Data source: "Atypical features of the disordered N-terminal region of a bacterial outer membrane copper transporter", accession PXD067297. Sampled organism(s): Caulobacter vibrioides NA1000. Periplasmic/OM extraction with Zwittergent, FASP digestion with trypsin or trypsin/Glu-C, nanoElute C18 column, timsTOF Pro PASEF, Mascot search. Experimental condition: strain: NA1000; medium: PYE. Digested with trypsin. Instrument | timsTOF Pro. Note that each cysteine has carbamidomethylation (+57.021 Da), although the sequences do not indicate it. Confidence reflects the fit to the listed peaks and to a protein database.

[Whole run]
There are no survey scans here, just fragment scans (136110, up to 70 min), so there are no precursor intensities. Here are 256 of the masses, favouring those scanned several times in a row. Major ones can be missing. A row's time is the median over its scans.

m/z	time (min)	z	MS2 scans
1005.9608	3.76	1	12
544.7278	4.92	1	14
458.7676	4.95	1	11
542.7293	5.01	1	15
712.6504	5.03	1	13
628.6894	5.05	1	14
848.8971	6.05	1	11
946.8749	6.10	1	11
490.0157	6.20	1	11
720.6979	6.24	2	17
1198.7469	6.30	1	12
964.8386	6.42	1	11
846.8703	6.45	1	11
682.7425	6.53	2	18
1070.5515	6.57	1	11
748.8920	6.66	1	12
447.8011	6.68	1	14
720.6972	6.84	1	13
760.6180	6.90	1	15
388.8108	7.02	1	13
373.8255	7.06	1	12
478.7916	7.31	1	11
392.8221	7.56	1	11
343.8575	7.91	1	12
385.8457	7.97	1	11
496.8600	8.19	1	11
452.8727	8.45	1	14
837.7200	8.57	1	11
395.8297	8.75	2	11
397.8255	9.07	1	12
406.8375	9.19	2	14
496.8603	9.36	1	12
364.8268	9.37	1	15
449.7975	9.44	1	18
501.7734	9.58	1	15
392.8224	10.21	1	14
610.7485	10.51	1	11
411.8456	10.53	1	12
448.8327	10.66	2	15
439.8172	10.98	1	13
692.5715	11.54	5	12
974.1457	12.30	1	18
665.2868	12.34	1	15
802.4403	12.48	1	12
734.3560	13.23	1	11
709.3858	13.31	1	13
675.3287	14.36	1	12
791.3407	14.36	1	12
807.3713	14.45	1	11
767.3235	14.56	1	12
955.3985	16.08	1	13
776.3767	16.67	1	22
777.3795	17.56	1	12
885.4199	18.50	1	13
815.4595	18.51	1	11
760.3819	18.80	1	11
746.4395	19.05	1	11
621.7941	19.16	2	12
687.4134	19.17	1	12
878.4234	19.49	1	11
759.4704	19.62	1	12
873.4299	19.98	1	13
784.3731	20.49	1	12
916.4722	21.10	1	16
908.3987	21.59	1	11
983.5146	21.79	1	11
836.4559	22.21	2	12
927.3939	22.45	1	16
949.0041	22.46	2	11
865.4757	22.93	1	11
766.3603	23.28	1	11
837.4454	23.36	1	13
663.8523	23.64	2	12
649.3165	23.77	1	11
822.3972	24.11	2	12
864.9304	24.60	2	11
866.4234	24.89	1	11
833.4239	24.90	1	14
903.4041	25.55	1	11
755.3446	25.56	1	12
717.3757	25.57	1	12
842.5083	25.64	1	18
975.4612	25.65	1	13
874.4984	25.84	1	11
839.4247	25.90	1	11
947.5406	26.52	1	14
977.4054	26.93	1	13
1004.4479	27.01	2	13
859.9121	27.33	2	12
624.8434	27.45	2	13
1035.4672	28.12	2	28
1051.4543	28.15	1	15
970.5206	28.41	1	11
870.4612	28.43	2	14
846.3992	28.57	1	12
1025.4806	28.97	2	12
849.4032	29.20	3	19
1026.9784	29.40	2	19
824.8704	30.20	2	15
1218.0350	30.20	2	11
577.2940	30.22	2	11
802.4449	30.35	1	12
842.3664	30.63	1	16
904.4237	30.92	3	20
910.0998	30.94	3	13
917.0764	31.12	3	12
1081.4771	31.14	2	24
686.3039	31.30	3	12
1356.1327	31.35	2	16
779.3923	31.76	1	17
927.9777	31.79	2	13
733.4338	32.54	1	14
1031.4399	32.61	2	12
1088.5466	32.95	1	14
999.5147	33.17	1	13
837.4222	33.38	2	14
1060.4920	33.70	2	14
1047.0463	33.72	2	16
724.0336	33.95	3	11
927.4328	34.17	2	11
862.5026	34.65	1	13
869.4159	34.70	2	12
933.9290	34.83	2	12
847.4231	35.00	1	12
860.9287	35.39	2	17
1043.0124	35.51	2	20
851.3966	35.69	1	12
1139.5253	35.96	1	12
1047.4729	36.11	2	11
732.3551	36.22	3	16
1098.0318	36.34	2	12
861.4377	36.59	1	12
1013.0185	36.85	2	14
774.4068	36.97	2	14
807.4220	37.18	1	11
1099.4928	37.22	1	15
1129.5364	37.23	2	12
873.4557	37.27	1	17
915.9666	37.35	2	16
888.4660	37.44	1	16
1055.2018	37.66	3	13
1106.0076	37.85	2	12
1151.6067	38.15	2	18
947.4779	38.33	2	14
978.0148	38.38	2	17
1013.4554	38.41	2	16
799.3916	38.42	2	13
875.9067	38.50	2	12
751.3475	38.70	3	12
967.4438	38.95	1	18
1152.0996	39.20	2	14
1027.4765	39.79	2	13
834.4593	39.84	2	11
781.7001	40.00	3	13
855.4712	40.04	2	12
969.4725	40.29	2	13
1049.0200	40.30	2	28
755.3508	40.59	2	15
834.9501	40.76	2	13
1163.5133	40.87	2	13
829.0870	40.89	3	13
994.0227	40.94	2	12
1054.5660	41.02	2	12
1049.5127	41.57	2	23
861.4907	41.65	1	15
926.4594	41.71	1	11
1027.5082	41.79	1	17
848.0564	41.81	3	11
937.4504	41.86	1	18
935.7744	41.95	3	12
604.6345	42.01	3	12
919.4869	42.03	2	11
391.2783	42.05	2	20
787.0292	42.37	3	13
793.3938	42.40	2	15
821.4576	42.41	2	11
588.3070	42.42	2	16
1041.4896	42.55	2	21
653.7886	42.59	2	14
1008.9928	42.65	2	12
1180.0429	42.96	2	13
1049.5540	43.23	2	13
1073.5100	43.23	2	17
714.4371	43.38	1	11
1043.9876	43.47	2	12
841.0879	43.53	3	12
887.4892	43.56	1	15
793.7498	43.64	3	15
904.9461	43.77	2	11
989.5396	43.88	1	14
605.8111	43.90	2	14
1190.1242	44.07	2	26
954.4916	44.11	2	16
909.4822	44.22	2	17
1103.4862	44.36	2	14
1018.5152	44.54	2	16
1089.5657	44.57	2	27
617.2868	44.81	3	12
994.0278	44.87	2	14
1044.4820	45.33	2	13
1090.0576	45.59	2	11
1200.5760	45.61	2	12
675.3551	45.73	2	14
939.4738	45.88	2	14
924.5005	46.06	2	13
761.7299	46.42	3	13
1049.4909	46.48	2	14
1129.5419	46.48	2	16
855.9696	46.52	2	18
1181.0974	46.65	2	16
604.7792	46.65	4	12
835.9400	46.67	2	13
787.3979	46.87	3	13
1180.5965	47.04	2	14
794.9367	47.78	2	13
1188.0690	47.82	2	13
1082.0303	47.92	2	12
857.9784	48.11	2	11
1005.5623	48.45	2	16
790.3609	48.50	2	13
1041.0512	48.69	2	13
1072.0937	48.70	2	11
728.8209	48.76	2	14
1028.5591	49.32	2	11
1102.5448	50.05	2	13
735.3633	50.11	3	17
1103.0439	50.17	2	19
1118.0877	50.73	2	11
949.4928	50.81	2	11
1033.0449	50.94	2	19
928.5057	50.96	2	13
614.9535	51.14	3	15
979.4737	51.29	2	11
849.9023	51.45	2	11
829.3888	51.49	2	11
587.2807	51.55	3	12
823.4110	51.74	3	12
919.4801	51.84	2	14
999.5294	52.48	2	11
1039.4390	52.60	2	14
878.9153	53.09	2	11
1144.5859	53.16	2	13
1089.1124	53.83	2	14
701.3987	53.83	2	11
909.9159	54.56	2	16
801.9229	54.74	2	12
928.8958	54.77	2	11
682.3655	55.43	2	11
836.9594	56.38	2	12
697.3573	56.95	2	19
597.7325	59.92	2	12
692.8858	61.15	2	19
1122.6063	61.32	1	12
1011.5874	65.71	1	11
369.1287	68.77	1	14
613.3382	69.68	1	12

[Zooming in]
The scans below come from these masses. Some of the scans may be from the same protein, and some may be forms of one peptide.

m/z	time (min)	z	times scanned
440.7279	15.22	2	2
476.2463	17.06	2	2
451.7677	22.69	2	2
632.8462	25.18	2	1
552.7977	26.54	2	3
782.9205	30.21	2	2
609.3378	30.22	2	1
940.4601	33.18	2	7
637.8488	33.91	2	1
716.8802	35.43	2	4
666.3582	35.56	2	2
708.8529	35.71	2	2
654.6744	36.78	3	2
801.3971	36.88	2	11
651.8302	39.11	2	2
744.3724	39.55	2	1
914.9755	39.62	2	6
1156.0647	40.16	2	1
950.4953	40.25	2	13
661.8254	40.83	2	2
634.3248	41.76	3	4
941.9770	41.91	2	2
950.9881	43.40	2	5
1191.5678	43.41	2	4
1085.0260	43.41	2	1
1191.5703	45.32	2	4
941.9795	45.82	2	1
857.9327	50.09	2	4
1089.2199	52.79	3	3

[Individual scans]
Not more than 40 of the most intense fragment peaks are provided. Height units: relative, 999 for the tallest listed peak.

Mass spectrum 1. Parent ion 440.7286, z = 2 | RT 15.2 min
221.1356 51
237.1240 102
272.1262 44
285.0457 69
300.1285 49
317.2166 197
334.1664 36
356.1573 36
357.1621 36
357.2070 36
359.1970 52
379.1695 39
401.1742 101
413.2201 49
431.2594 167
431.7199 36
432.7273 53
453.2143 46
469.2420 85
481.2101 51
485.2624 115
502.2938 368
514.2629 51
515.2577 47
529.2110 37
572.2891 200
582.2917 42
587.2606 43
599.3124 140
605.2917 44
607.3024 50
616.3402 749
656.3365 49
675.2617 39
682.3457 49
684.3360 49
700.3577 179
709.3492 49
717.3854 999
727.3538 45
Possible sequences:
1. YTNANLGK - confident
Protein: S-layer protein (rsaA, P35828)
Fragment assignments:
* 237.1240 = a2
* 300.1285 = int(NAN)
* 317.2166 = y3
* 359.1970 = y7^2
* 401.1742 = int(TNAN)
* 431.2594 = y4
* 431.7199 = precursor-H2O^2
* 502.2938 = y5
* 599.3124 = y6-NH3
* 616.3402 = y6
* 700.3577 = y7-NH3
* 717.3854 = y7

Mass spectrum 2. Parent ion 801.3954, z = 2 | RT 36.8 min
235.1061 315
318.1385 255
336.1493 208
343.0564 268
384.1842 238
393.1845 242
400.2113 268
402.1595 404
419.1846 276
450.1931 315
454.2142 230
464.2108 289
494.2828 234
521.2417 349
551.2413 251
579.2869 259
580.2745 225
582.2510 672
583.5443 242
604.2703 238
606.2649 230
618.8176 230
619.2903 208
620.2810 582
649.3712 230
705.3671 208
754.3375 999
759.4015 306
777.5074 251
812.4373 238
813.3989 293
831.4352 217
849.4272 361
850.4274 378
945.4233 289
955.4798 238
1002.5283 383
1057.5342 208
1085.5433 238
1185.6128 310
Possible sequences:
1. AYTTAQLVTAYTNAN - likely
Protein: S-layer protein (rsaA, P35828), if the peptide is right
Fragment assignments:
* 235.1061 = b2
* 318.1385 = y3
* 336.1493 = b3
* 402.1595 = y4-NH3
* 419.1846 = y4
* 450.1931 = int(AYTN)
* 582.2510 = y5
* 754.3375 = y7
* 831.4352 = b8-NH3
* 1002.5283 = b10-H2O

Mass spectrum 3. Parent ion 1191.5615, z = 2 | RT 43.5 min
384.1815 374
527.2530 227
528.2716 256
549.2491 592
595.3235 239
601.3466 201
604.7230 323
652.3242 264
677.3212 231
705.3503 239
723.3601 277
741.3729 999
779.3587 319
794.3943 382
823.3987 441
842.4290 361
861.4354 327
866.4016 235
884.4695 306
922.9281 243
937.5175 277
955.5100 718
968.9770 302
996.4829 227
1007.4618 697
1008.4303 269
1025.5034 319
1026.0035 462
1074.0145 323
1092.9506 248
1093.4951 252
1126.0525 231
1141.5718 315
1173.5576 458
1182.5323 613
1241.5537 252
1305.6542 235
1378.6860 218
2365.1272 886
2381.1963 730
Possible sequences:
1. APDAATTLTLDAYATQTQTGGLSD - probable
Protein: S-layer protein (rsaA, P35828)
Fragment assignments:
* 527.2530 = b6
* 549.2491 = y6
* 677.3212 = y7
* 723.3601 = b8-H2O
* 741.3729 = b8
* 842.4290 = b9
* 937.5175 = b10-H2O
* 955.5100 = b10
* 1007.4618 = y10
* 1141.5718 = b12
* 1241.5537 = y12

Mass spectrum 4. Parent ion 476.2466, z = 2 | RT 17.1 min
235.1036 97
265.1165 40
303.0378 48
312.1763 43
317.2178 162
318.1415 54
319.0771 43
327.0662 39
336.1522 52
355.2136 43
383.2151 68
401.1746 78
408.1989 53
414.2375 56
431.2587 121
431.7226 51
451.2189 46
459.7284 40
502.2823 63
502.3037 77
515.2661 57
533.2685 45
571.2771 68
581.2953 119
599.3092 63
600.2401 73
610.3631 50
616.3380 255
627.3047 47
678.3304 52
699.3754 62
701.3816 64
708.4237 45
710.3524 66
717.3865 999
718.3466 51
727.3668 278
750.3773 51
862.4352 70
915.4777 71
Compared with scan 1, the neutral mass is about 71.04 Da heavier. Shared peaks include that scan's y3, y4, y5, y6 and y7.
Possible sequences:
1. AYTNANLGK - confident
Protein: S-layer protein (rsaA, P35828)
Fragment assignments:
* 235.1036 = b2
* 265.1165 = int(YT)
* 317.2178 = y3
* 318.1415 = b3-H2O
* 336.1522 = b3
* 401.1746 = int(TNAN)
* 414.2375 = y4-NH3
* 431.2587 = y4
* 431.7226 = y8-H2O^2
* 502.3037 = y5
* 599.3092 = y6-NH3
* 616.3380 = y6
* 699.3754 = y7-H2O
* 717.3865 = y7
* 862.4352 = y8-H2O

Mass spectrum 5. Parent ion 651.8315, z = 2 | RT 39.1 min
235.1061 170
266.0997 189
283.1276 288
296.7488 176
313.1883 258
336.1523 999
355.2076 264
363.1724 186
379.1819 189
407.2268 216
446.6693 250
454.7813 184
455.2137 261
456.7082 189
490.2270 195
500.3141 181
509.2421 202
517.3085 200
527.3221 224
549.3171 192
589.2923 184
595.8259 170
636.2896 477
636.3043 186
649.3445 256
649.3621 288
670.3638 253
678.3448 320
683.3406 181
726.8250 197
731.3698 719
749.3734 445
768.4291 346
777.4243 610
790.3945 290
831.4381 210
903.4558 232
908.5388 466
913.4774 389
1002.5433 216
Possible sequences:
1. AYTTAQLVTAYT - confident
Protein: S-layer protein (rsaA, P35828)
Fragment assignments:
* 235.1061 = b2
* 283.1276 = y2
* 336.1523 = b3
* 455.2137 = y4
* 490.2270 = b5-H2O
* 636.3043 = b6
* 649.3621 = y6-H2O
* 731.3698 = b7-H2O
* 749.3734 = b7
* 777.4243 = y7-H2O
* 831.4381 = b8-NH3
* 1002.5433 = b10-H2O

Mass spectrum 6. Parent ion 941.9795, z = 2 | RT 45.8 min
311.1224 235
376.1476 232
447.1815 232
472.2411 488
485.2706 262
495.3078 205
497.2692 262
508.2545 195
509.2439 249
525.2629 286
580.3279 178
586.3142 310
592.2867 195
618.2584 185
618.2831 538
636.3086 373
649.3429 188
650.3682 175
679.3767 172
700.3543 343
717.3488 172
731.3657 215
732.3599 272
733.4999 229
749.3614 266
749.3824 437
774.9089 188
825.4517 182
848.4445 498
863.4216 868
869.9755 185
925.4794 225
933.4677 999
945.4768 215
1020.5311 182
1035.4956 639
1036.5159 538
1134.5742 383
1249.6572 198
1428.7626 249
Possible sequences: none found

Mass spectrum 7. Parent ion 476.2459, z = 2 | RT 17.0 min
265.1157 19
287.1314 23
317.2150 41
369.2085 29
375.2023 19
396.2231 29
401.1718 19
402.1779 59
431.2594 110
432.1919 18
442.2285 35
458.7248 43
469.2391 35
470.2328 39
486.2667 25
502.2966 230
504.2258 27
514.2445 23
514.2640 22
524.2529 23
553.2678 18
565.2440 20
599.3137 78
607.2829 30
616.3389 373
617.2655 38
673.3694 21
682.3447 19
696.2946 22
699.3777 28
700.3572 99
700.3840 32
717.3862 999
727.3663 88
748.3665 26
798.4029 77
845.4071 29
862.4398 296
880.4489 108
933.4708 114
The same precursor as scan 4 and at about the same time. Shared peaks include that scan's y3, y4, y5, y6 and y7.
Possible sequences:
1. AYTNANLGK - confident
Protein: S-layer protein (rsaA, P35828)
Fragment assignments:
* 265.1157 = int(YT)
* 287.1314 = int(TNA)
* 317.2150 = y3
* 431.2594 = y4
* 502.2966 = y5
* 599.3137 = y6-NH3
* 616.3389 = y6
* 617.2655 = b6-H2O
* 699.3777 = y7-H2O
* 700.3572 = y7-NH3
* 717.3862 = y7
* 748.3665 = b7
* 862.4398 = y8-H2O
* 880.4489 = y8

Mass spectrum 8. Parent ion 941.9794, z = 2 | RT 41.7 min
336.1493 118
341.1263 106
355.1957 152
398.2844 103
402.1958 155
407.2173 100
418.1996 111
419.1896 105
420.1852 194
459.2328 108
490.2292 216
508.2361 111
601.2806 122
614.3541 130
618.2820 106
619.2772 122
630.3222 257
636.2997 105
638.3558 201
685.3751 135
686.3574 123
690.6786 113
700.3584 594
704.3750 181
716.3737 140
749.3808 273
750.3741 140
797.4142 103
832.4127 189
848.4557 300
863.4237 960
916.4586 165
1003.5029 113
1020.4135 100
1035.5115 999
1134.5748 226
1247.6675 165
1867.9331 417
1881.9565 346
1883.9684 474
Possible sequences:
1. AYTTAQLVTAYTN[-17.0265]ANLGK - unlikely
2. AYTTAQLVTAYTNAN[-17.0265]LGK - unlikely
These differ only in where the modification sits.
Protein: S-layer protein (rsaA, P35828), if the peptide is right
Fragment assignments, assuming the first:
* 336.1493 = b3
* 402.1958 = int(TTAQ)
* 419.1896 = b4-H2O
* 490.2292 = b5-H2O
* 508.2361 = b5
* 618.2820 = b6-H2O
* 619.2772 = b6-NH3
* 636.2997 = b6
* 700.3584 = y7
* 749.3808 = b7
* 848.4557 = b8
* 863.4237 = y8
* 916.4586 = y9-H2O
* 1003.5029 = b10-NH3
* 1035.5115 = y10
* 1134.5748 = y11
* 1247.6675 = y12

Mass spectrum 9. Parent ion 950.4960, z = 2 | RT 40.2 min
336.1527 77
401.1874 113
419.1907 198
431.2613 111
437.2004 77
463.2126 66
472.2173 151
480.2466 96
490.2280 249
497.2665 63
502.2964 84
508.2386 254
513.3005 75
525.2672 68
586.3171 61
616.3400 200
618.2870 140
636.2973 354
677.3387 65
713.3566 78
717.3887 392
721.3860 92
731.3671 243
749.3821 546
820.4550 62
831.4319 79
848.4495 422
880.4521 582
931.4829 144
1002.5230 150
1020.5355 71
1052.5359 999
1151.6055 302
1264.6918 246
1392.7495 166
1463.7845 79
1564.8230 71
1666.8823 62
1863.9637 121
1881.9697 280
Against scan 5, this peptide measures about 597.33 Da heavier. Shared peaks include that scan's b3, b6 and b7. Moved by the same mass: that scan's y2 to 880.4521 (y8 here), y4 to 1052.5359 (y10 here).
Possible sequences:
1. AYTTAQLVTAYTNANLGK - confident
Protein: S-layer protein (rsaA, P35828)
Fragment assignments:
* 336.1527 = b3
* 419.1907 = b4-H2O
* 431.2613 = y4
* 437.2004 = b4
* 480.2466 = a5
* 490.2280 = b5-H2O
* 502.2964 = y5
* 508.2386 = b5
* 616.3400 = y6
* 618.2870 = b6-H2O
* 636.2973 = b6
* 717.3887 = y7
* 721.3860 = a7
* 731.3671 = b7-H2O
* 749.3821 = b7
* 820.4550 = a8
* 831.4319 = b8-NH3
* 848.4495 = b8
* 880.4521 = y8
* 931.4829 = b9-H2O
* 1002.5230 = b10-H2O
* 1020.5355 = b10
* 1052.5359 = y10
* 1151.6055 = y11
* 1264.6918 = y12
* 1392.7495 = y13
* 1463.7845 = y14
* 1564.8230 = y15

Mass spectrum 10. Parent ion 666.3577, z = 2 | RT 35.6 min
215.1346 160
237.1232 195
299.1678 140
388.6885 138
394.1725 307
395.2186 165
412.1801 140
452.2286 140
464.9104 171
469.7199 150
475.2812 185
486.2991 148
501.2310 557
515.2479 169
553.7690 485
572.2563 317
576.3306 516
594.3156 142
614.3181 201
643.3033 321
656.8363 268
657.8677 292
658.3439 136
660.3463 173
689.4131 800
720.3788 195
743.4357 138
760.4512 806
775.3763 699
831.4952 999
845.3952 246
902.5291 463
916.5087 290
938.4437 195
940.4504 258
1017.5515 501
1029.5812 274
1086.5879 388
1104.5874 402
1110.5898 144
Possible sequences:
1. GGLSDAAALTNTLK - confident
Protein: S-layer protein (rsaA, P35828)
Fragment assignments:
* 412.1801 = b5-H2O
* 475.2812 = y4
* 501.2310 = b6
* 572.2563 = b7
* 576.3306 = y5
* 643.3033 = b8
* 689.4131 = y6
* 743.4357 = y7-NH3
* 760.4512 = y7
* 831.4952 = y8
* 902.5291 = y9
* 1017.5515 = y10
* 1086.5879 = y11-H2O
* 1104.5874 = y11

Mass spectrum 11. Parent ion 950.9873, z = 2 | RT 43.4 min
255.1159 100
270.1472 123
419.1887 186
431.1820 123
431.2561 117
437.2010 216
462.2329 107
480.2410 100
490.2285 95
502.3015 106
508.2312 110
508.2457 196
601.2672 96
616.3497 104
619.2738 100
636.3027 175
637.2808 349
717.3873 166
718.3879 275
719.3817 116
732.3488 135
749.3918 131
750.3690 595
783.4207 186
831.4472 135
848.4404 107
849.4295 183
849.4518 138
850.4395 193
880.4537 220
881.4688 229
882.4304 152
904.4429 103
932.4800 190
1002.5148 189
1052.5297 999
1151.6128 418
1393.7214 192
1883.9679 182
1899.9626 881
Relative to scan 9, the neutral mass is about 0.98 Da heavier. Recurring here: scan 9's b5, y4, y5, y6, y7, y8, y10 and y11. Moved by the same mass: scan 9's b6 to 637.2808, b7 to 750.3690, b8 to 849.4295, y13 to 1393.7214.
Possible sequences:
1. AYTTAQ[+0.9840]LVTAYTNANLGK - probable
2. AYTTAQLVTAYTNANLGK at M+1 - unlikely
The 1 Da shift has two readings: isotope or deamidation.
Protein: S-layer protein (rsaA, P35828)
Fragment assignments, assuming the first:
* 419.1887 = b4-H2O
* 431.2561 = y4
* 437.2010 = b4
* 490.2285 = b5-H2O
* 502.3015 = y5
* 508.2457 = b5
* 616.3497 = y6
* 619.2738 = b6-H2O
* 637.2808 = b6
* 717.3873 = y7
* 732.3488 = b7-H2O
* 750.3690 = b7
* 783.4207 = y15^2
* 849.4295 = b8
* 850.4395 = b8 M+1
* 880.4537 = y8
* 932.4800 = b9-H2O
* 1052.5297 = y10
* 1151.6128 = y11
* 1393.7214 = y13

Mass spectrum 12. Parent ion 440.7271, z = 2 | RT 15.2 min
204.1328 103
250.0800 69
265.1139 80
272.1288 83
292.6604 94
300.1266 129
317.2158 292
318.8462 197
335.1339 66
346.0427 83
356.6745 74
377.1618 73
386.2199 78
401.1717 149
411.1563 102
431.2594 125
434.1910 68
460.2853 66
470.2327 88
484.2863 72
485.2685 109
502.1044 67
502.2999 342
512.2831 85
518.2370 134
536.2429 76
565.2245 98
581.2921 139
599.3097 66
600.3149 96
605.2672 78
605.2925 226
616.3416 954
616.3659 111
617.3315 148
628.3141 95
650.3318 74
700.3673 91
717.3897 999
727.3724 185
Same precursor as scan 1 and at about the same time. Recurring here: scan 1's y3, y4, y5, y6 and y7.
Possible sequences:
1. YTNANLGK - confident
Protein: S-layer protein (rsaA, P35828)
Fragment assignments:
* 204.1328 = y2
* 265.1139 = b2
* 300.1266 = int(NAN)
* 317.2158 = y3
* 431.2594 = y4
* 485.2685 = y5-NH3
* 502.2999 = y5
* 599.3097 = y6-NH3
* 616.3416 = y6
* 700.3673 = y7-NH3
* 717.3897 = y7

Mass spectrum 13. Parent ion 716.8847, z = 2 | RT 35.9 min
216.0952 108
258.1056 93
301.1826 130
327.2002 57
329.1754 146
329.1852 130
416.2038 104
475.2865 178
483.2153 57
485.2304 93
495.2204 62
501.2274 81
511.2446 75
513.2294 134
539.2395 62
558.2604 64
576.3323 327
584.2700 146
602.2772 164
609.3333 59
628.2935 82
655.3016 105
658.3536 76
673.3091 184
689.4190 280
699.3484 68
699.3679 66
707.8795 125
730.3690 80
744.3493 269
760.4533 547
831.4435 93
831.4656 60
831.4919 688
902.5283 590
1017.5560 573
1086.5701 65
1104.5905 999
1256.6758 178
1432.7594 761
Compared with scan 10, the neutral mass is about 101.05 Da heavier. Shared peaks include that scan's y4, y5, y6, y7, y8, y9, y10 and y11. Shifted by that mass: scan 10's b6 to 602.2772 (b7 here), b7 to 673.3091 (b8 here), b8 to 744.3493 (b9 here).
Possible sequences:
1. TGGLSDAAALTNTLK - confident
Protein: S-layer protein (rsaA, P35828)
Fragment assignments:
* 216.0952 = b3
* 258.1056 = int(DAA)
* 327.2002 = int(AAAL)
* 329.1852 = b4
* 475.2865 = y4
* 513.2294 = b6-H2O
* 576.3323 = y5
* 584.2700 = b7-H2O
* 602.2772 = b7
* 609.3333 = y12^2
* 655.3016 = b8-H2O
* 673.3091 = b8
* 689.4190 = y6
* 707.8795 = precursor-H2O^2
* 744.3493 = b9
* 760.4533 = y7
* 831.4919 = y8
* 902.5283 = y9
* 1017.5560 = y10
* 1086.5701 = y11-H2O
* 1104.5905 = y11
* 1256.6758 = y13-H2O
* 1432.7594 = precursor

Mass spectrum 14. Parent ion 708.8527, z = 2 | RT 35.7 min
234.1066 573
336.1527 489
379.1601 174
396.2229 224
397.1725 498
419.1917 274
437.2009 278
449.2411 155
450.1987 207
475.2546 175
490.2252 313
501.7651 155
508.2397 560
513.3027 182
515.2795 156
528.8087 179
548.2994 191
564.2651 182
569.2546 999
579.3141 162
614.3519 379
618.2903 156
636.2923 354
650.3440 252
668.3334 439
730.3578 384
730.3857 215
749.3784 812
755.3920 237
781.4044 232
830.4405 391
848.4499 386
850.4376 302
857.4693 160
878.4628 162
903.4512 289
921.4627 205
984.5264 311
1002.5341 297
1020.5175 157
Compared with scan 5, this peptide measures about 114.04 Da heavier. Recurring here: scan 5's b3, b6 and b7. Shifted by that mass: that scan's y2 to 397.1725 (y3 here), y4 to 569.2546 (y5 here).
Possible sequences:
1. AYTTAQLVTAYTN - confident
Protein: S-layer protein (rsaA, P35828)
Fragment assignments:
* 234.1066 = y2
* 336.1527 = b3
* 379.1601 = y3-H2O
* 397.1725 = y3
* 419.1917 = b4-H2O
* 437.2009 = b4
* 450.1987 = y4-H2O
* 490.2252 = b5-H2O
* 508.2397 = b5
* 569.2546 = y5
* 618.2903 = b6-H2O
* 636.2923 = b6
* 668.3334 = y6
* 749.3784 = b7
* 781.4044 = y7
* 830.4405 = b8-H2O
* 848.4499 = b8
* 1002.5341 = b10-H2O
* 1020.5175 = b10

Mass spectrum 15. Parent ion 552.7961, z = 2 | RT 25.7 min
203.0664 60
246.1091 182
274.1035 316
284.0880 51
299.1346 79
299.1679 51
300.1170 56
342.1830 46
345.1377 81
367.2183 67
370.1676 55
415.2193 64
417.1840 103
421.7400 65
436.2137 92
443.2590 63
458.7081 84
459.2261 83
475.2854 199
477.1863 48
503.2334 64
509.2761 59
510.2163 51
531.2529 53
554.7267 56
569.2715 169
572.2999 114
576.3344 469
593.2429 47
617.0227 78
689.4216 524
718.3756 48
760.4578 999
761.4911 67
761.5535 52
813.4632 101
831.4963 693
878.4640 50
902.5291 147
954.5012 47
Relative to scan 10, this peptide measures about 227.12 Da lighter. Shared peaks include that scan's y4, y5, y6, y7, y8 and y9. Moved by the same mass: scan 10's b6 to 274.1035 (b3 here), b7 to 345.1377 (b4 here).
Possible sequences:
1. SDAAALTNTLK - confident
Protein: S-layer protein (rsaA, P35828)
Fragment assignments:
* 203.0664 = b2
* 246.1091 = a3
* 274.1035 = b3
* 345.1377 = b4
* 443.2590 = y9-NH3^2
* 475.2854 = y4
* 509.2761 = y10^2
* 576.3344 = y5
* 689.4216 = y6
* 760.4578 = y7
* 831.4963 = y8
* 902.5291 = y9

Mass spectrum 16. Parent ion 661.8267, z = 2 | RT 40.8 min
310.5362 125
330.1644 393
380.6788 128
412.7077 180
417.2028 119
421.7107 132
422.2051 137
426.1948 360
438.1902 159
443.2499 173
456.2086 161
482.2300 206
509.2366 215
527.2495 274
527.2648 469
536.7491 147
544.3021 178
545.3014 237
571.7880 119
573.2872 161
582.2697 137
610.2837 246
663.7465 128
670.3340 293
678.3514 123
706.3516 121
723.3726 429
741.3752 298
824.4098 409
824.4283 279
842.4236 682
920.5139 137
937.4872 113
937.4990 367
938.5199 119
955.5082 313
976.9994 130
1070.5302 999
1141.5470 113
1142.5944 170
Against scan 3, this peptide measures about 1059.47 Da lighter. The peaks in common include scan 3's b6, b8, b9 and b10.
Possible sequences:
1. APDAATTLTLDAY - confident
Protein: S-layer protein (rsaA, P35828)
Fragment assignments:
* 330.1644 = int(TLD)
* 426.1948 = b5
* 443.2499 = int(LTLD)
* 456.2086 = int(PDAAT)
* 509.2366 = b6-H2O
* 527.2495 = b6
* 582.2697 = y5
* 610.2837 = b7-H2O
* 723.3726 = b8-H2O
* 741.3752 = b8
* 824.4098 = b9-H2O
* 842.4236 = b9
* 937.4990 = b10-H2O
* 955.5082 = b10
* 1070.5302 = b11

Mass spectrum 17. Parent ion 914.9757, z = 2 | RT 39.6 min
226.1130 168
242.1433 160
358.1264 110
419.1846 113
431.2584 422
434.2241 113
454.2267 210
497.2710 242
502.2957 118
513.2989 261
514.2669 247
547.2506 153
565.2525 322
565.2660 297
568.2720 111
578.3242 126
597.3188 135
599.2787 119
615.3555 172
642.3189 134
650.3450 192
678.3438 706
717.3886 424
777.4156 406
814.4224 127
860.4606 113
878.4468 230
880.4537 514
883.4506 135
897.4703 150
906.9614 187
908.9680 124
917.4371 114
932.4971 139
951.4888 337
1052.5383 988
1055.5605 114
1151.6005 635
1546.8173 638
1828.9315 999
Compared with scan 9, the neutral mass is about 71.04 Da lighter. Recurring here: that scan's y4, y5, y7, y8, y10 and y11. Shifted by that mass: that scan's b6 to 565.2660 (b5 here), b7 to 678.3438 (b6 here), b8 to 777.4156 (b7 here).
Possible sequences:
1. YTTAQLVTAYTNANLGK - confident
Protein: S-layer protein (rsaA, P35828)
Fragment assignments:
* 419.1846 = b4-H2O
* 431.2584 = y4
* 502.2957 = y5
* 547.2506 = b5-H2O
* 565.2660 = b5
* 678.3438 = b6
* 717.3886 = y7
* 777.4156 = b7
* 860.4606 = b8-H2O
* 878.4468 = b8
* 880.4537 = y8
* 951.4888 = y9
* 1052.5383 = y10
* 1151.6005 = y11
* 1546.8173 = y15-H2O
* 1828.9315 = precursor

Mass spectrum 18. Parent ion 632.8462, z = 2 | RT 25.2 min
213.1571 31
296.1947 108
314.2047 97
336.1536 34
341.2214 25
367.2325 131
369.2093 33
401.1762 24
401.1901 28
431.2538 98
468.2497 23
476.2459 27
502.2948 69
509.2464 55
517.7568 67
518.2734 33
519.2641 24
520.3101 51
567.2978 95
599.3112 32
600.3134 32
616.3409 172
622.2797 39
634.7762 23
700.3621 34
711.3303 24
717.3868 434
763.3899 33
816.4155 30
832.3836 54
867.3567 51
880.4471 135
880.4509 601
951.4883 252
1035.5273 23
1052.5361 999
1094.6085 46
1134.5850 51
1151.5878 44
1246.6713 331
Against scan 4, the neutral mass is about 313.20 Da heavier. The peaks in common include that scan's y4, y5, y6 and y7.
Possible sequences:
1. LVTAYTNANLGK - confident
Protein: S-layer protein (rsaA, P35828)
Fragment assignments:
* 213.1571 = b2
* 296.1947 = b3-H2O
* 314.2047 = b3
* 336.1536 = int(TAY)
* 367.2325 = b4-H2O
* 401.1762 = int(TNAN)
* 431.2538 = y4
* 476.2459 = y9^2
* 502.2948 = y5
* 517.7568 = y10-H2O^2
* 567.2978 = y11-H2O^2
* 599.3112 = y6-NH3
* 616.3409 = y6
* 700.3621 = y7-NH3
* 717.3868 = y7
* 763.3899 = b7
* 816.4155 = b8-H2O
* 880.4509 = y8
* 951.4883 = y9
* 1035.5273 = y10-NH3
* 1052.5361 = y10
* 1134.5850 = y11-NH3
* 1151.5878 = y11

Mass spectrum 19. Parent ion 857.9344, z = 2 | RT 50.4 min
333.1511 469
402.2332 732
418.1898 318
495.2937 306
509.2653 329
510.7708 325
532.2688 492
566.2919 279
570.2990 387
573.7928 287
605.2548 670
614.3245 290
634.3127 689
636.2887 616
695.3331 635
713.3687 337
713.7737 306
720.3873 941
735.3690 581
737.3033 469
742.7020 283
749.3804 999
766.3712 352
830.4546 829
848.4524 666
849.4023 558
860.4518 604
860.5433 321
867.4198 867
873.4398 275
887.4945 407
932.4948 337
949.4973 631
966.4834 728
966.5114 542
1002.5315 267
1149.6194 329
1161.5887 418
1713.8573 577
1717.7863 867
Against scan 9, the neutral mass is about 185.12 Da lighter. The peaks in common include that scan's b6, b7 and b8. Moved by the same mass: that scan's y7 to 532.2688 (y5 here), y8 to 695.3331 (y6 here), y10 to 867.4198 (y8 here), y11 to 966.4834 (y9 here).
Possible sequences:
1. AYTTAQLVTAYTNANL - probable
Protein: S-layer protein (rsaA, P35828)
Fragment assignments:
* 532.2688 = y5
* 636.2887 = b6
* 695.3331 = y6
* 749.3804 = b7
* 766.3712 = y7
* 848.4524 = b8
* 849.4023 = y8-H2O
* 867.4198 = y8
* 949.4973 = b9
* 966.4834 = y9
* 1002.5315 = b10-H2O

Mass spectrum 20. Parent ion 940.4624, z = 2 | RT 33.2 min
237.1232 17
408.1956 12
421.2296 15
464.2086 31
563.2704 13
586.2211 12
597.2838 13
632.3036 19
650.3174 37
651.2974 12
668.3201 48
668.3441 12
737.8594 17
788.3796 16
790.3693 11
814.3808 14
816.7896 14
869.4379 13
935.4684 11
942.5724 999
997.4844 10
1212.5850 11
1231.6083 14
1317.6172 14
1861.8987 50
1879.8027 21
Possible sequences:
1. AAYTGVSYAQTVATAYDK - probable
Protein: S-layer protein (rsaA, P35828)
Fragment assignments:
* 464.2086 = b5
* 563.2704 = b6
* 597.2838 = y5
* 632.3036 = b7-H2O
* 650.3174 = b7
* 651.2974 = y6-NH3
* 668.3201 = y6
* 1212.5850 = b12
* 1317.6172 = y12

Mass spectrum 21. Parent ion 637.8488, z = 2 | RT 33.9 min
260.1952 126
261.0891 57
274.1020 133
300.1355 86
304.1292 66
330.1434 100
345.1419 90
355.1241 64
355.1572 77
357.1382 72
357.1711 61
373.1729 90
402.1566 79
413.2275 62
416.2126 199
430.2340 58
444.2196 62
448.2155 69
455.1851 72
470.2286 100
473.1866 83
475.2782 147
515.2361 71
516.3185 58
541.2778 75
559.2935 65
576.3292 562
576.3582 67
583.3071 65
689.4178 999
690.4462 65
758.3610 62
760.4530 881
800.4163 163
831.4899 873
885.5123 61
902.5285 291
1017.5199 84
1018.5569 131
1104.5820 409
Compared with scan 10, the neutral mass is about 57.02 Da lighter. Shared peaks include that scan's y4, y5, y6, y7, y8, y9 and y11. Moved by the same mass: that scan's b7 to 515.2361 (b6 here).
Possible sequences:
1. GLSDAAALTNTLK - confident
Protein: S-layer protein (rsaA, P35828)
Fragment assignments:
* 260.1952 = y2
* 274.1020 = int(SDA)
* 345.1419 = int(SDAA)
* 355.1572 = b4-H2O
* 373.1729 = b4
* 475.2782 = y4
* 515.2361 = b6
* 576.3292 = y5
* 689.4178 = y6
* 760.4530 = y7
* 800.4163 = b9
* 831.4899 = y8
* 885.5123 = y9-NH3
* 902.5285 = y9
* 1104.5820 = y11

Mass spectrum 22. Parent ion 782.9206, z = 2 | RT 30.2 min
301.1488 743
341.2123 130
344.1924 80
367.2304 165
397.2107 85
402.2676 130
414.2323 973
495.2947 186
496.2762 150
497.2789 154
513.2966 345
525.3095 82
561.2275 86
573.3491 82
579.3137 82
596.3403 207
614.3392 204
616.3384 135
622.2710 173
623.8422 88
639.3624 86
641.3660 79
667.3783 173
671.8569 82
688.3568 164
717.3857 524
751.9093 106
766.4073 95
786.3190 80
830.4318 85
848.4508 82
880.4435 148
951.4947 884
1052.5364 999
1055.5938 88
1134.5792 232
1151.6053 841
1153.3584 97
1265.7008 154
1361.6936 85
Against scan 17, this peptide measures about 264.11 Da lighter. The peaks in common include scan 17's y7, y8, y9, y10 and y11. Moved by the same mass: that scan's b5 to 301.1488 (b3 here), b6 to 414.2323 (b4 here), b7 to 513.2966 (b5 here), b8 to 614.3392 (b6 here).
Possible sequences:
1. TAQLVTAYTNANLGK - confident
Protein: S-layer protein (rsaA, P35828)
Fragment assignments:
* 301.1488 = b3
* 397.2107 = b4-NH3
* 414.2323 = b4
* 495.2947 = b5-H2O
* 496.2762 = b5-NH3
* 513.2966 = b5
* 596.3403 = b6-H2O
* 614.3392 = b6
* 616.3384 = y6
* 623.8422 = y12-H2O^2
* 667.3783 = b7-H2O
* 688.3568 = y13-NH3^2
* 717.3857 = y7
* 830.4318 = b8-H2O
* 848.4508 = b8
* 880.4435 = y8
* 951.4947 = y9
* 1052.5364 = y10
* 1134.5792 = b11
* 1151.6053 = y11
* 1361.6936 = b13

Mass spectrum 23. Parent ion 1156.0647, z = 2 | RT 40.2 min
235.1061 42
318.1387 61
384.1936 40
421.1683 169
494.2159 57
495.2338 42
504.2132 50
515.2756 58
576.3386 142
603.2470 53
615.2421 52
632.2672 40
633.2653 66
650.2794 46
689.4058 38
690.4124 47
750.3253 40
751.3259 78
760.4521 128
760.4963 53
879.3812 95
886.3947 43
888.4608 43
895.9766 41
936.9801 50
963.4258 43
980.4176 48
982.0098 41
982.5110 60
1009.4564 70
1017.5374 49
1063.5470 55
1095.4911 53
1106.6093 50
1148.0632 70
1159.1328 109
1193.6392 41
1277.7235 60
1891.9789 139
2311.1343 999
Compared with scan 13, the neutral mass is about 878.36 Da heavier. Shared peaks include scan 13's y5, y6, y7 and y10.
Possible sequences:
1. DAYATQTQTGGLSDAAALTNTLK - probable
Protein: S-layer protein (rsaA, P35828)
Fragment assignments:
* 421.1683 = b4
* 504.2132 = b5-H2O
* 576.3386 = y5
* 632.2672 = b6-H2O
* 650.2794 = b6
* 689.4058 = y6
* 751.3259 = b7
* 760.4521 = y7
* 879.3812 = b8
* 936.9801 = y19-H2O^2
* 980.4176 = b9
* 1017.5374 = y10
* 2311.1343 = precursor

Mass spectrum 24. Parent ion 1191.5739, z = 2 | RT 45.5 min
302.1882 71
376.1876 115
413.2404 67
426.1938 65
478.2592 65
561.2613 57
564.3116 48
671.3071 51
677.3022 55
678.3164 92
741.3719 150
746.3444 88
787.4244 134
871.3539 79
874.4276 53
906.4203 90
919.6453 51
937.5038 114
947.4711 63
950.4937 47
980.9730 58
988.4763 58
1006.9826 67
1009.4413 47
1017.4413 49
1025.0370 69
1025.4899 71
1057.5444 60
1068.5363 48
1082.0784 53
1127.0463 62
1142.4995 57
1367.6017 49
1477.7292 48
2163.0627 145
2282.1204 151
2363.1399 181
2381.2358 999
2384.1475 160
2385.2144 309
Possible sequences:
1. APDAATTLTLDAYATQTQTGGLSD - possible
Protein: S-layer protein (rsaA, P35828), if the peptide is right
Fragment assignments:
* 426.1938 = b5
* 677.3022 = y7
* 741.3719 = b8
* 906.4203 = y9
* 937.5038 = b10-H2O

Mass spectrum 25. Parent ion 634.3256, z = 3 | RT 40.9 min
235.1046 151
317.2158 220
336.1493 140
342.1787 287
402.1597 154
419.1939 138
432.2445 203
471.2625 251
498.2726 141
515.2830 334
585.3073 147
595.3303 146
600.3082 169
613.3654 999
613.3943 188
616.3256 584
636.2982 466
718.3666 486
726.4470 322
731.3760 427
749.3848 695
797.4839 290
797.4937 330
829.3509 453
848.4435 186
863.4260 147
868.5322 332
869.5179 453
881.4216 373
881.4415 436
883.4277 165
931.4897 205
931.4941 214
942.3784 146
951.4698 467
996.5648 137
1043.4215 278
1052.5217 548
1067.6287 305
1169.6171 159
Compared with scan 9, the neutral mass is about 0.98 Da heavier. Recurring here: scan 9's b3, b6, b7 and b8. Moved by the same mass: scan 9's y4 to 432.2445, y7 to 718.3666, y8 to 881.4415.
Possible sequences:
1. AYTTAQLVTAYTNAN[+0.9840]LGK - probable
2. AYTTAQLVTAYTN[+0.9840]ANLGK - unlikely
These differ only in where the modification sits.
Protein: S-layer protein (rsaA, P35828)
Fragment assignments, assuming the first:
* 235.1046 = b2
* 317.2158 = y3
* 336.1493 = b3
* 402.1597 = int(TNAN[+0.9840])
* 419.1939 = b4-H2O
* 432.2445 = y4
* 600.3082 = y6-NH3
* 636.2982 = b6
* 718.3666 = y7
* 731.3760 = b7-H2O
* 749.3848 = b7
* 848.4435 = b8
* 863.4260 = y8-H2O
* 881.4415 = y8
* 931.4897 = b9-H2O

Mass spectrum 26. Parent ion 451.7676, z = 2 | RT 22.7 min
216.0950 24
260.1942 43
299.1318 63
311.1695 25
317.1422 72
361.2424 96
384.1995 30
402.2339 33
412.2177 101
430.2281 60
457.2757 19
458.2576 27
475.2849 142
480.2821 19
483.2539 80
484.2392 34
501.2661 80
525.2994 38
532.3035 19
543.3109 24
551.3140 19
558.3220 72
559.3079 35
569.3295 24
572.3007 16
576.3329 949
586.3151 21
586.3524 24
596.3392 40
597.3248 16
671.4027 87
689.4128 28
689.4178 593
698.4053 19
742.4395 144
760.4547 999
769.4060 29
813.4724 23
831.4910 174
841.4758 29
Against scan 15, the neutral mass is about 202.06 Da lighter. Recurring here: that scan's y4, y5, y6, y7 and y8.
Possible sequences:
1. AAALTNTLK - confident
Protein: S-layer protein (rsaA, P35828)
Fragment assignments:
* 216.0950 = int(TN)
* 260.1942 = y2
* 299.1318 = int(TNT-H2O)
* 317.1422 = int(TNT)
* 361.2424 = y3
* 430.2281 = int(LTNT)
* 457.2757 = y4-H2O
* 458.2576 = y4-NH3
* 475.2849 = y4
* 558.3220 = y5-H2O
* 559.3079 = y5-NH3
* 576.3329 = y5
* 671.4027 = y6-H2O
* 689.4178 = y6
* 742.4395 = y7-H2O
* 760.4547 = y7
* 813.4724 = y8-H2O
* 831.4910 = y8

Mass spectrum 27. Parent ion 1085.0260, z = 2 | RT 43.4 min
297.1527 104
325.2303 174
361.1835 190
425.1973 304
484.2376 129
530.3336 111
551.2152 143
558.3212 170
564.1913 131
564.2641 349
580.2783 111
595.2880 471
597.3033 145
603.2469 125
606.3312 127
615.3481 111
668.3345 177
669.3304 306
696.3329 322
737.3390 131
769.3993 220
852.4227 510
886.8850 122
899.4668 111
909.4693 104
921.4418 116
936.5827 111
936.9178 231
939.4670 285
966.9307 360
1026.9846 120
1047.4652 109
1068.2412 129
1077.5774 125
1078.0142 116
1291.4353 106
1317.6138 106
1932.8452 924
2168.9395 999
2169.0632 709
Possible sequences:
1. AFAAAYTGVSYAQTVATAYDK - likely
Protein: S-layer protein (rsaA, P35828), if the peptide is right
Fragment assignments:
* 361.1835 = b4
* 425.1973 = y3
* 595.2880 = b6
* 668.3345 = y6
* 696.3329 = b7
* 852.4227 = b9
* 921.4418 = b10-H2O
* 939.4670 = b10
* 1317.6138 = y12

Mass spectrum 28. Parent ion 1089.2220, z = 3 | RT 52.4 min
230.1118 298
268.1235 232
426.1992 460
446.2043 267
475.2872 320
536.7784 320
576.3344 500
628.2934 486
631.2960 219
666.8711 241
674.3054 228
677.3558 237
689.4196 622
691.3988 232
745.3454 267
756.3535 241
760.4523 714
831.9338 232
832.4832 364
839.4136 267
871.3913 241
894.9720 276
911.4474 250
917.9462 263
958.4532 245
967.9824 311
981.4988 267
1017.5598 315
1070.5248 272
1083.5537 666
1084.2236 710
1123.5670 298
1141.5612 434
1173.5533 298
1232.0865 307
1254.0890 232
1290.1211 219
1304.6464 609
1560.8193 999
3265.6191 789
Relative to scan 23, the neutral mass is about 954.53 Da heavier. The peaks in common include scan 23's y5, y6, y7 and y10.
Possible sequences:
1. APDAATTLTLDAYATQTQTGGLSDAAALTNTLK - probable
Protein: S-layer protein (rsaA, P35828)
Fragment assignments:
* 230.1118 = int(TQ)
* 426.1992 = b5
* 475.2872 = y4
* 576.3344 = y5
* 628.2934 = b7
* 689.4196 = y6
* 760.4523 = y7
* 981.4988 = y20^2
* 1017.5598 = y10
* 1070.5248 = b11
* 1083.5537 = precursor-NH3^3
* 1123.5670 = b12-H2O
* 1141.5612 = b12
* 1304.6464 = b13
* 1560.8193 = y16

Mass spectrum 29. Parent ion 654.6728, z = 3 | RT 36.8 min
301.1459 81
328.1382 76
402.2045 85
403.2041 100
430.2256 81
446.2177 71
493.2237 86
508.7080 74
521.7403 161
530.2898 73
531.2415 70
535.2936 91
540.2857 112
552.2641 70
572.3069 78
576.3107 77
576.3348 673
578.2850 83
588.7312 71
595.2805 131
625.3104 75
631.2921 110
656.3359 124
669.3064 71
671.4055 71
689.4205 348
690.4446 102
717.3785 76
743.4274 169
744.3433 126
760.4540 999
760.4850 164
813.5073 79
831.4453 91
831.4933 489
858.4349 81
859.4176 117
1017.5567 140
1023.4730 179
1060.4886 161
Relative to scan 23, the neutral mass is about 349.12 Da lighter. Recurring here: scan 23's y5, y6, y7 and y10. Shifted by that mass: that scan's b7 to 402.2045 (b4 here).
Possible sequences:
1. ATQTQTGGLSDAAALTNTLK - confident
Protein: S-layer protein (rsaA, P35828)
Fragment assignments:
* 301.1459 = b3
* 402.2045 = b4
* 576.3348 = y5
* 671.4055 = y6-H2O
* 689.4205 = y6
* 743.4274 = y7-NH3
* 760.4540 = y7
* 831.4453 = y17^2
* 831.4933 = y8
* 858.4349 = b9
* 1017.5567 = y10
* 1060.4886 = b11

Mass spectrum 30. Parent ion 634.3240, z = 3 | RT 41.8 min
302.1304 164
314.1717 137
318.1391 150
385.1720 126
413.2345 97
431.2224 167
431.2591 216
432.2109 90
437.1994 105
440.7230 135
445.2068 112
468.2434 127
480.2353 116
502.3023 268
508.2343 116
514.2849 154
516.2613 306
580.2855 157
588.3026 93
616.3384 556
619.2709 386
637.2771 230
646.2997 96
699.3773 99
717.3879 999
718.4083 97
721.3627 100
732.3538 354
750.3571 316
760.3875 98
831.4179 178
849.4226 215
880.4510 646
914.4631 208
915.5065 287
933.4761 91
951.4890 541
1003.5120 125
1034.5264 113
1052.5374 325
Same neutral mass as scan 11, in a different charge state, but 2 min earlier. The peaks in common include that scan's b7, b8, y4, y5, y6, y7, y8 and y10.
Possible sequences:
1. AYTTAQ[+0.9840]LVTAYTNANLGK - confident
Protein: S-layer protein (rsaA, P35828)
Fragment assignments:
* 302.1304 = int(TAQ[+0.9840])
* 314.1717 = int(AQ[+0.9840]L)
* 318.1391 = b3-H2O
* 413.2345 = int(AQ[+0.9840]LV)
* 431.2591 = y4
* 432.2109 = y8-NH3^2
* 437.1994 = b4
* 440.7230 = y8^2
* 502.3023 = y5
* 508.2343 = b5
* 616.3384 = y6
* 619.2709 = b6-H2O
* 637.2771 = b6
* 699.3773 = y7-H2O
* 717.3879 = y7
* 732.3538 = b7-H2O
* 750.3571 = b7
* 831.4179 = b8-H2O
* 849.4226 = b8
* 880.4510 = y8
* 933.4761 = y9-H2O
* 951.4890 = y9
* 1003.5120 = b10-H2O
* 1034.5264 = y10-H2O
* 1052.5374 = y10

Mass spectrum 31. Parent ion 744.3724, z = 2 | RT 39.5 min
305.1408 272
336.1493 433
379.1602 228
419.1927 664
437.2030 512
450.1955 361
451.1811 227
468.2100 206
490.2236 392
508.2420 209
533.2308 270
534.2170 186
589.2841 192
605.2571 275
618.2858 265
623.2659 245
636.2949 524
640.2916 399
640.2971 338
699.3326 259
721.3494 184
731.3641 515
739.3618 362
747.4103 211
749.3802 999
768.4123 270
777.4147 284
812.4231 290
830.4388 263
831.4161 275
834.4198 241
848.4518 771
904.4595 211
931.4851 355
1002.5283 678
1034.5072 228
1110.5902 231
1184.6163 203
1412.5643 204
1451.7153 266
Compared with scan 14, this peptide measures about 71.04 Da heavier. Recurring here: that scan's b3, b4, b5, b6, b7 and b8. Moved by the same mass: that scan's y2 to 305.1408 (y3 here), y3 to 468.2100 (y4 here), y5 to 640.2916 (y6 here), y6 to 739.3618 (y7 here).
Possible sequences:
1. AYTTAQLVTAYTNA - confident
Protein: S-layer protein (rsaA, P35828)
Fragment assignments:
* 305.1408 = y3
* 336.1493 = b3
* 379.1602 = int(YTN)
* 419.1927 = b4-H2O
* 437.2030 = b4
* 450.1955 = y4-H2O
* 451.1811 = y4-NH3
* 468.2100 = y4
* 490.2236 = b5-H2O
* 508.2420 = b5
* 618.2858 = b6-H2O
* 623.2659 = y6-NH3
* 636.2949 = b6
* 640.2916 = y6
* 721.3494 = y7-H2O
* 731.3641 = b7-H2O
* 739.3618 = y7
* 749.3802 = b7
* 830.4388 = b8-H2O
* 831.4161 = b8-NH3
* 834.4198 = y8-H2O
* 848.4518 = b8
* 931.4851 = b9-H2O
* 1002.5283 = b10-H2O
* 1034.5072 = y10-NH3

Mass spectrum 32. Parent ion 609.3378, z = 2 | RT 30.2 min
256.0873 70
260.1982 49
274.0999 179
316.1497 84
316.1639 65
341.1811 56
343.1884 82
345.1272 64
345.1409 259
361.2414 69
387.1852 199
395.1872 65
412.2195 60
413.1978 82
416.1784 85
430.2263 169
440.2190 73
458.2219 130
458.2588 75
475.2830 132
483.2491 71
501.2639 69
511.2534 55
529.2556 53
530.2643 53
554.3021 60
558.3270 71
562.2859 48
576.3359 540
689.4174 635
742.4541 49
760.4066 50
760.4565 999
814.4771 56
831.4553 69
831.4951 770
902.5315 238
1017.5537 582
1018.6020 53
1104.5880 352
Compared with scan 21, the neutral mass is about 57.02 Da lighter. Shared peaks include scan 21's y2, y4, y5, y6, y7, y8, y9 and y11. Shifted by that mass: that scan's b4 to 316.1497 (b3 here), b6 to 458.2219 (b5 here).
Possible sequences:
1. LSDAAALTNTLK - confident
Protein: S-layer protein (rsaA, P35828)
Fragment assignments:
* 260.1982 = y2
* 316.1497 = b3
* 345.1409 = int(SDAA)
* 361.2414 = y3
* 387.1852 = b4
* 430.2263 = a5
* 440.2190 = b5-H2O
* 458.2219 = b5
* 458.2588 = y4-NH3
* 475.2830 = y4
* 501.2639 = a6
* 511.2534 = b6-H2O
* 529.2556 = b6
* 558.3270 = y5-H2O
* 576.3359 = y5
* 689.4174 = y6
* 742.4541 = y7-H2O
* 760.4565 = y7
* 814.4771 = y8-NH3
* 831.4951 = y8
* 902.5315 = y9
* 1017.5537 = y10
* 1104.5880 = y11

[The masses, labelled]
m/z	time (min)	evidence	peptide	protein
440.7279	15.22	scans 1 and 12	YTNANLGK	rsaA
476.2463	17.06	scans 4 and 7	AYTNANLGK	rsaA
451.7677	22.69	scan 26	AAALTNTLK	rsaA
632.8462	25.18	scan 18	LVTAYTNANLGK	rsaA
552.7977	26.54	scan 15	SDAAALTNTLK	rsaA
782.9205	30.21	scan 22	TAQLVTAYTNANLGK	rsaA
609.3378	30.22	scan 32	LSDAAALTNTLK	rsaA
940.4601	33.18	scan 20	AAYTGVSYAQTVATAYDK	rsaA
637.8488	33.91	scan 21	GLSDAAALTNTLK	rsaA
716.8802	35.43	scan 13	TGGLSDAAALTNTLK	rsaA
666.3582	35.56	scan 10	GGLSDAAALTNTLK	rsaA
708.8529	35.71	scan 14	AYTTAQLVTAYTN	rsaA
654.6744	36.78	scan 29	ATQTQTGGLSDAAALTNTLK	rsaA
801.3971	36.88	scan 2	AYTTAQLVTAYTNAN (uncertain)	rsaA, if the peptide is right
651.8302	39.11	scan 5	AYTTAQLVTAYT	rsaA
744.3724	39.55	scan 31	AYTTAQLVTAYTNA	rsaA
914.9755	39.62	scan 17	YTTAQLVTAYTNANLGK	rsaA
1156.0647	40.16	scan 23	DAYATQTQTGGLSDAAALTNTLK	rsaA
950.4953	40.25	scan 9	AYTTAQLVTAYTNANLGK	rsaA
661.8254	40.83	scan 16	APDAATTLTLDAY	rsaA
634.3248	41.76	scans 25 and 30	AYTTAQ[+0.9840]LVTAYTNANLGK	rsaA
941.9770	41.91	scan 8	AYTTAQLVTAYTN[-17.0265]ANLGK (only a guess)	rsaA, if the peptide is right
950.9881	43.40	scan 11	AYTTAQ[+0.9840]LVTAYTNANLGK	rsaA
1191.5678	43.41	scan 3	APDAATTLTLDAYATQTQTGGLSD	rsaA
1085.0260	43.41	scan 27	AFAAAYTGVSYAQTVATAYDK (uncertain)	rsaA, if the peptide is right
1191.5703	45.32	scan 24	APDAATTLTLDAYATQTQTGGLSD (uncertain)	rsaA, if the peptide is right
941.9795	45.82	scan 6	unknown	-
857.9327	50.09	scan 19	AYTTAQLVTAYTNANL	rsaA
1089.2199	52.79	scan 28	APDAATTLTLDAYATQTQTGGLSDAAALTNTLK	rsaA

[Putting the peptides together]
- Scans 1, 3, 4, 5, 7, 9, 10, 11, 12, 13, 14, 15, 16, 17, 18, 19, 20, 21, 22, 23, 25, 26, 28, 29, 30, 31 and 32: 22 peptides of S-layer protein (rsaA, P35828). These scans cover residues 2-52 and 125-142 of its 1026 residues. Scans 2, 8, 24 and 27 may belong here too.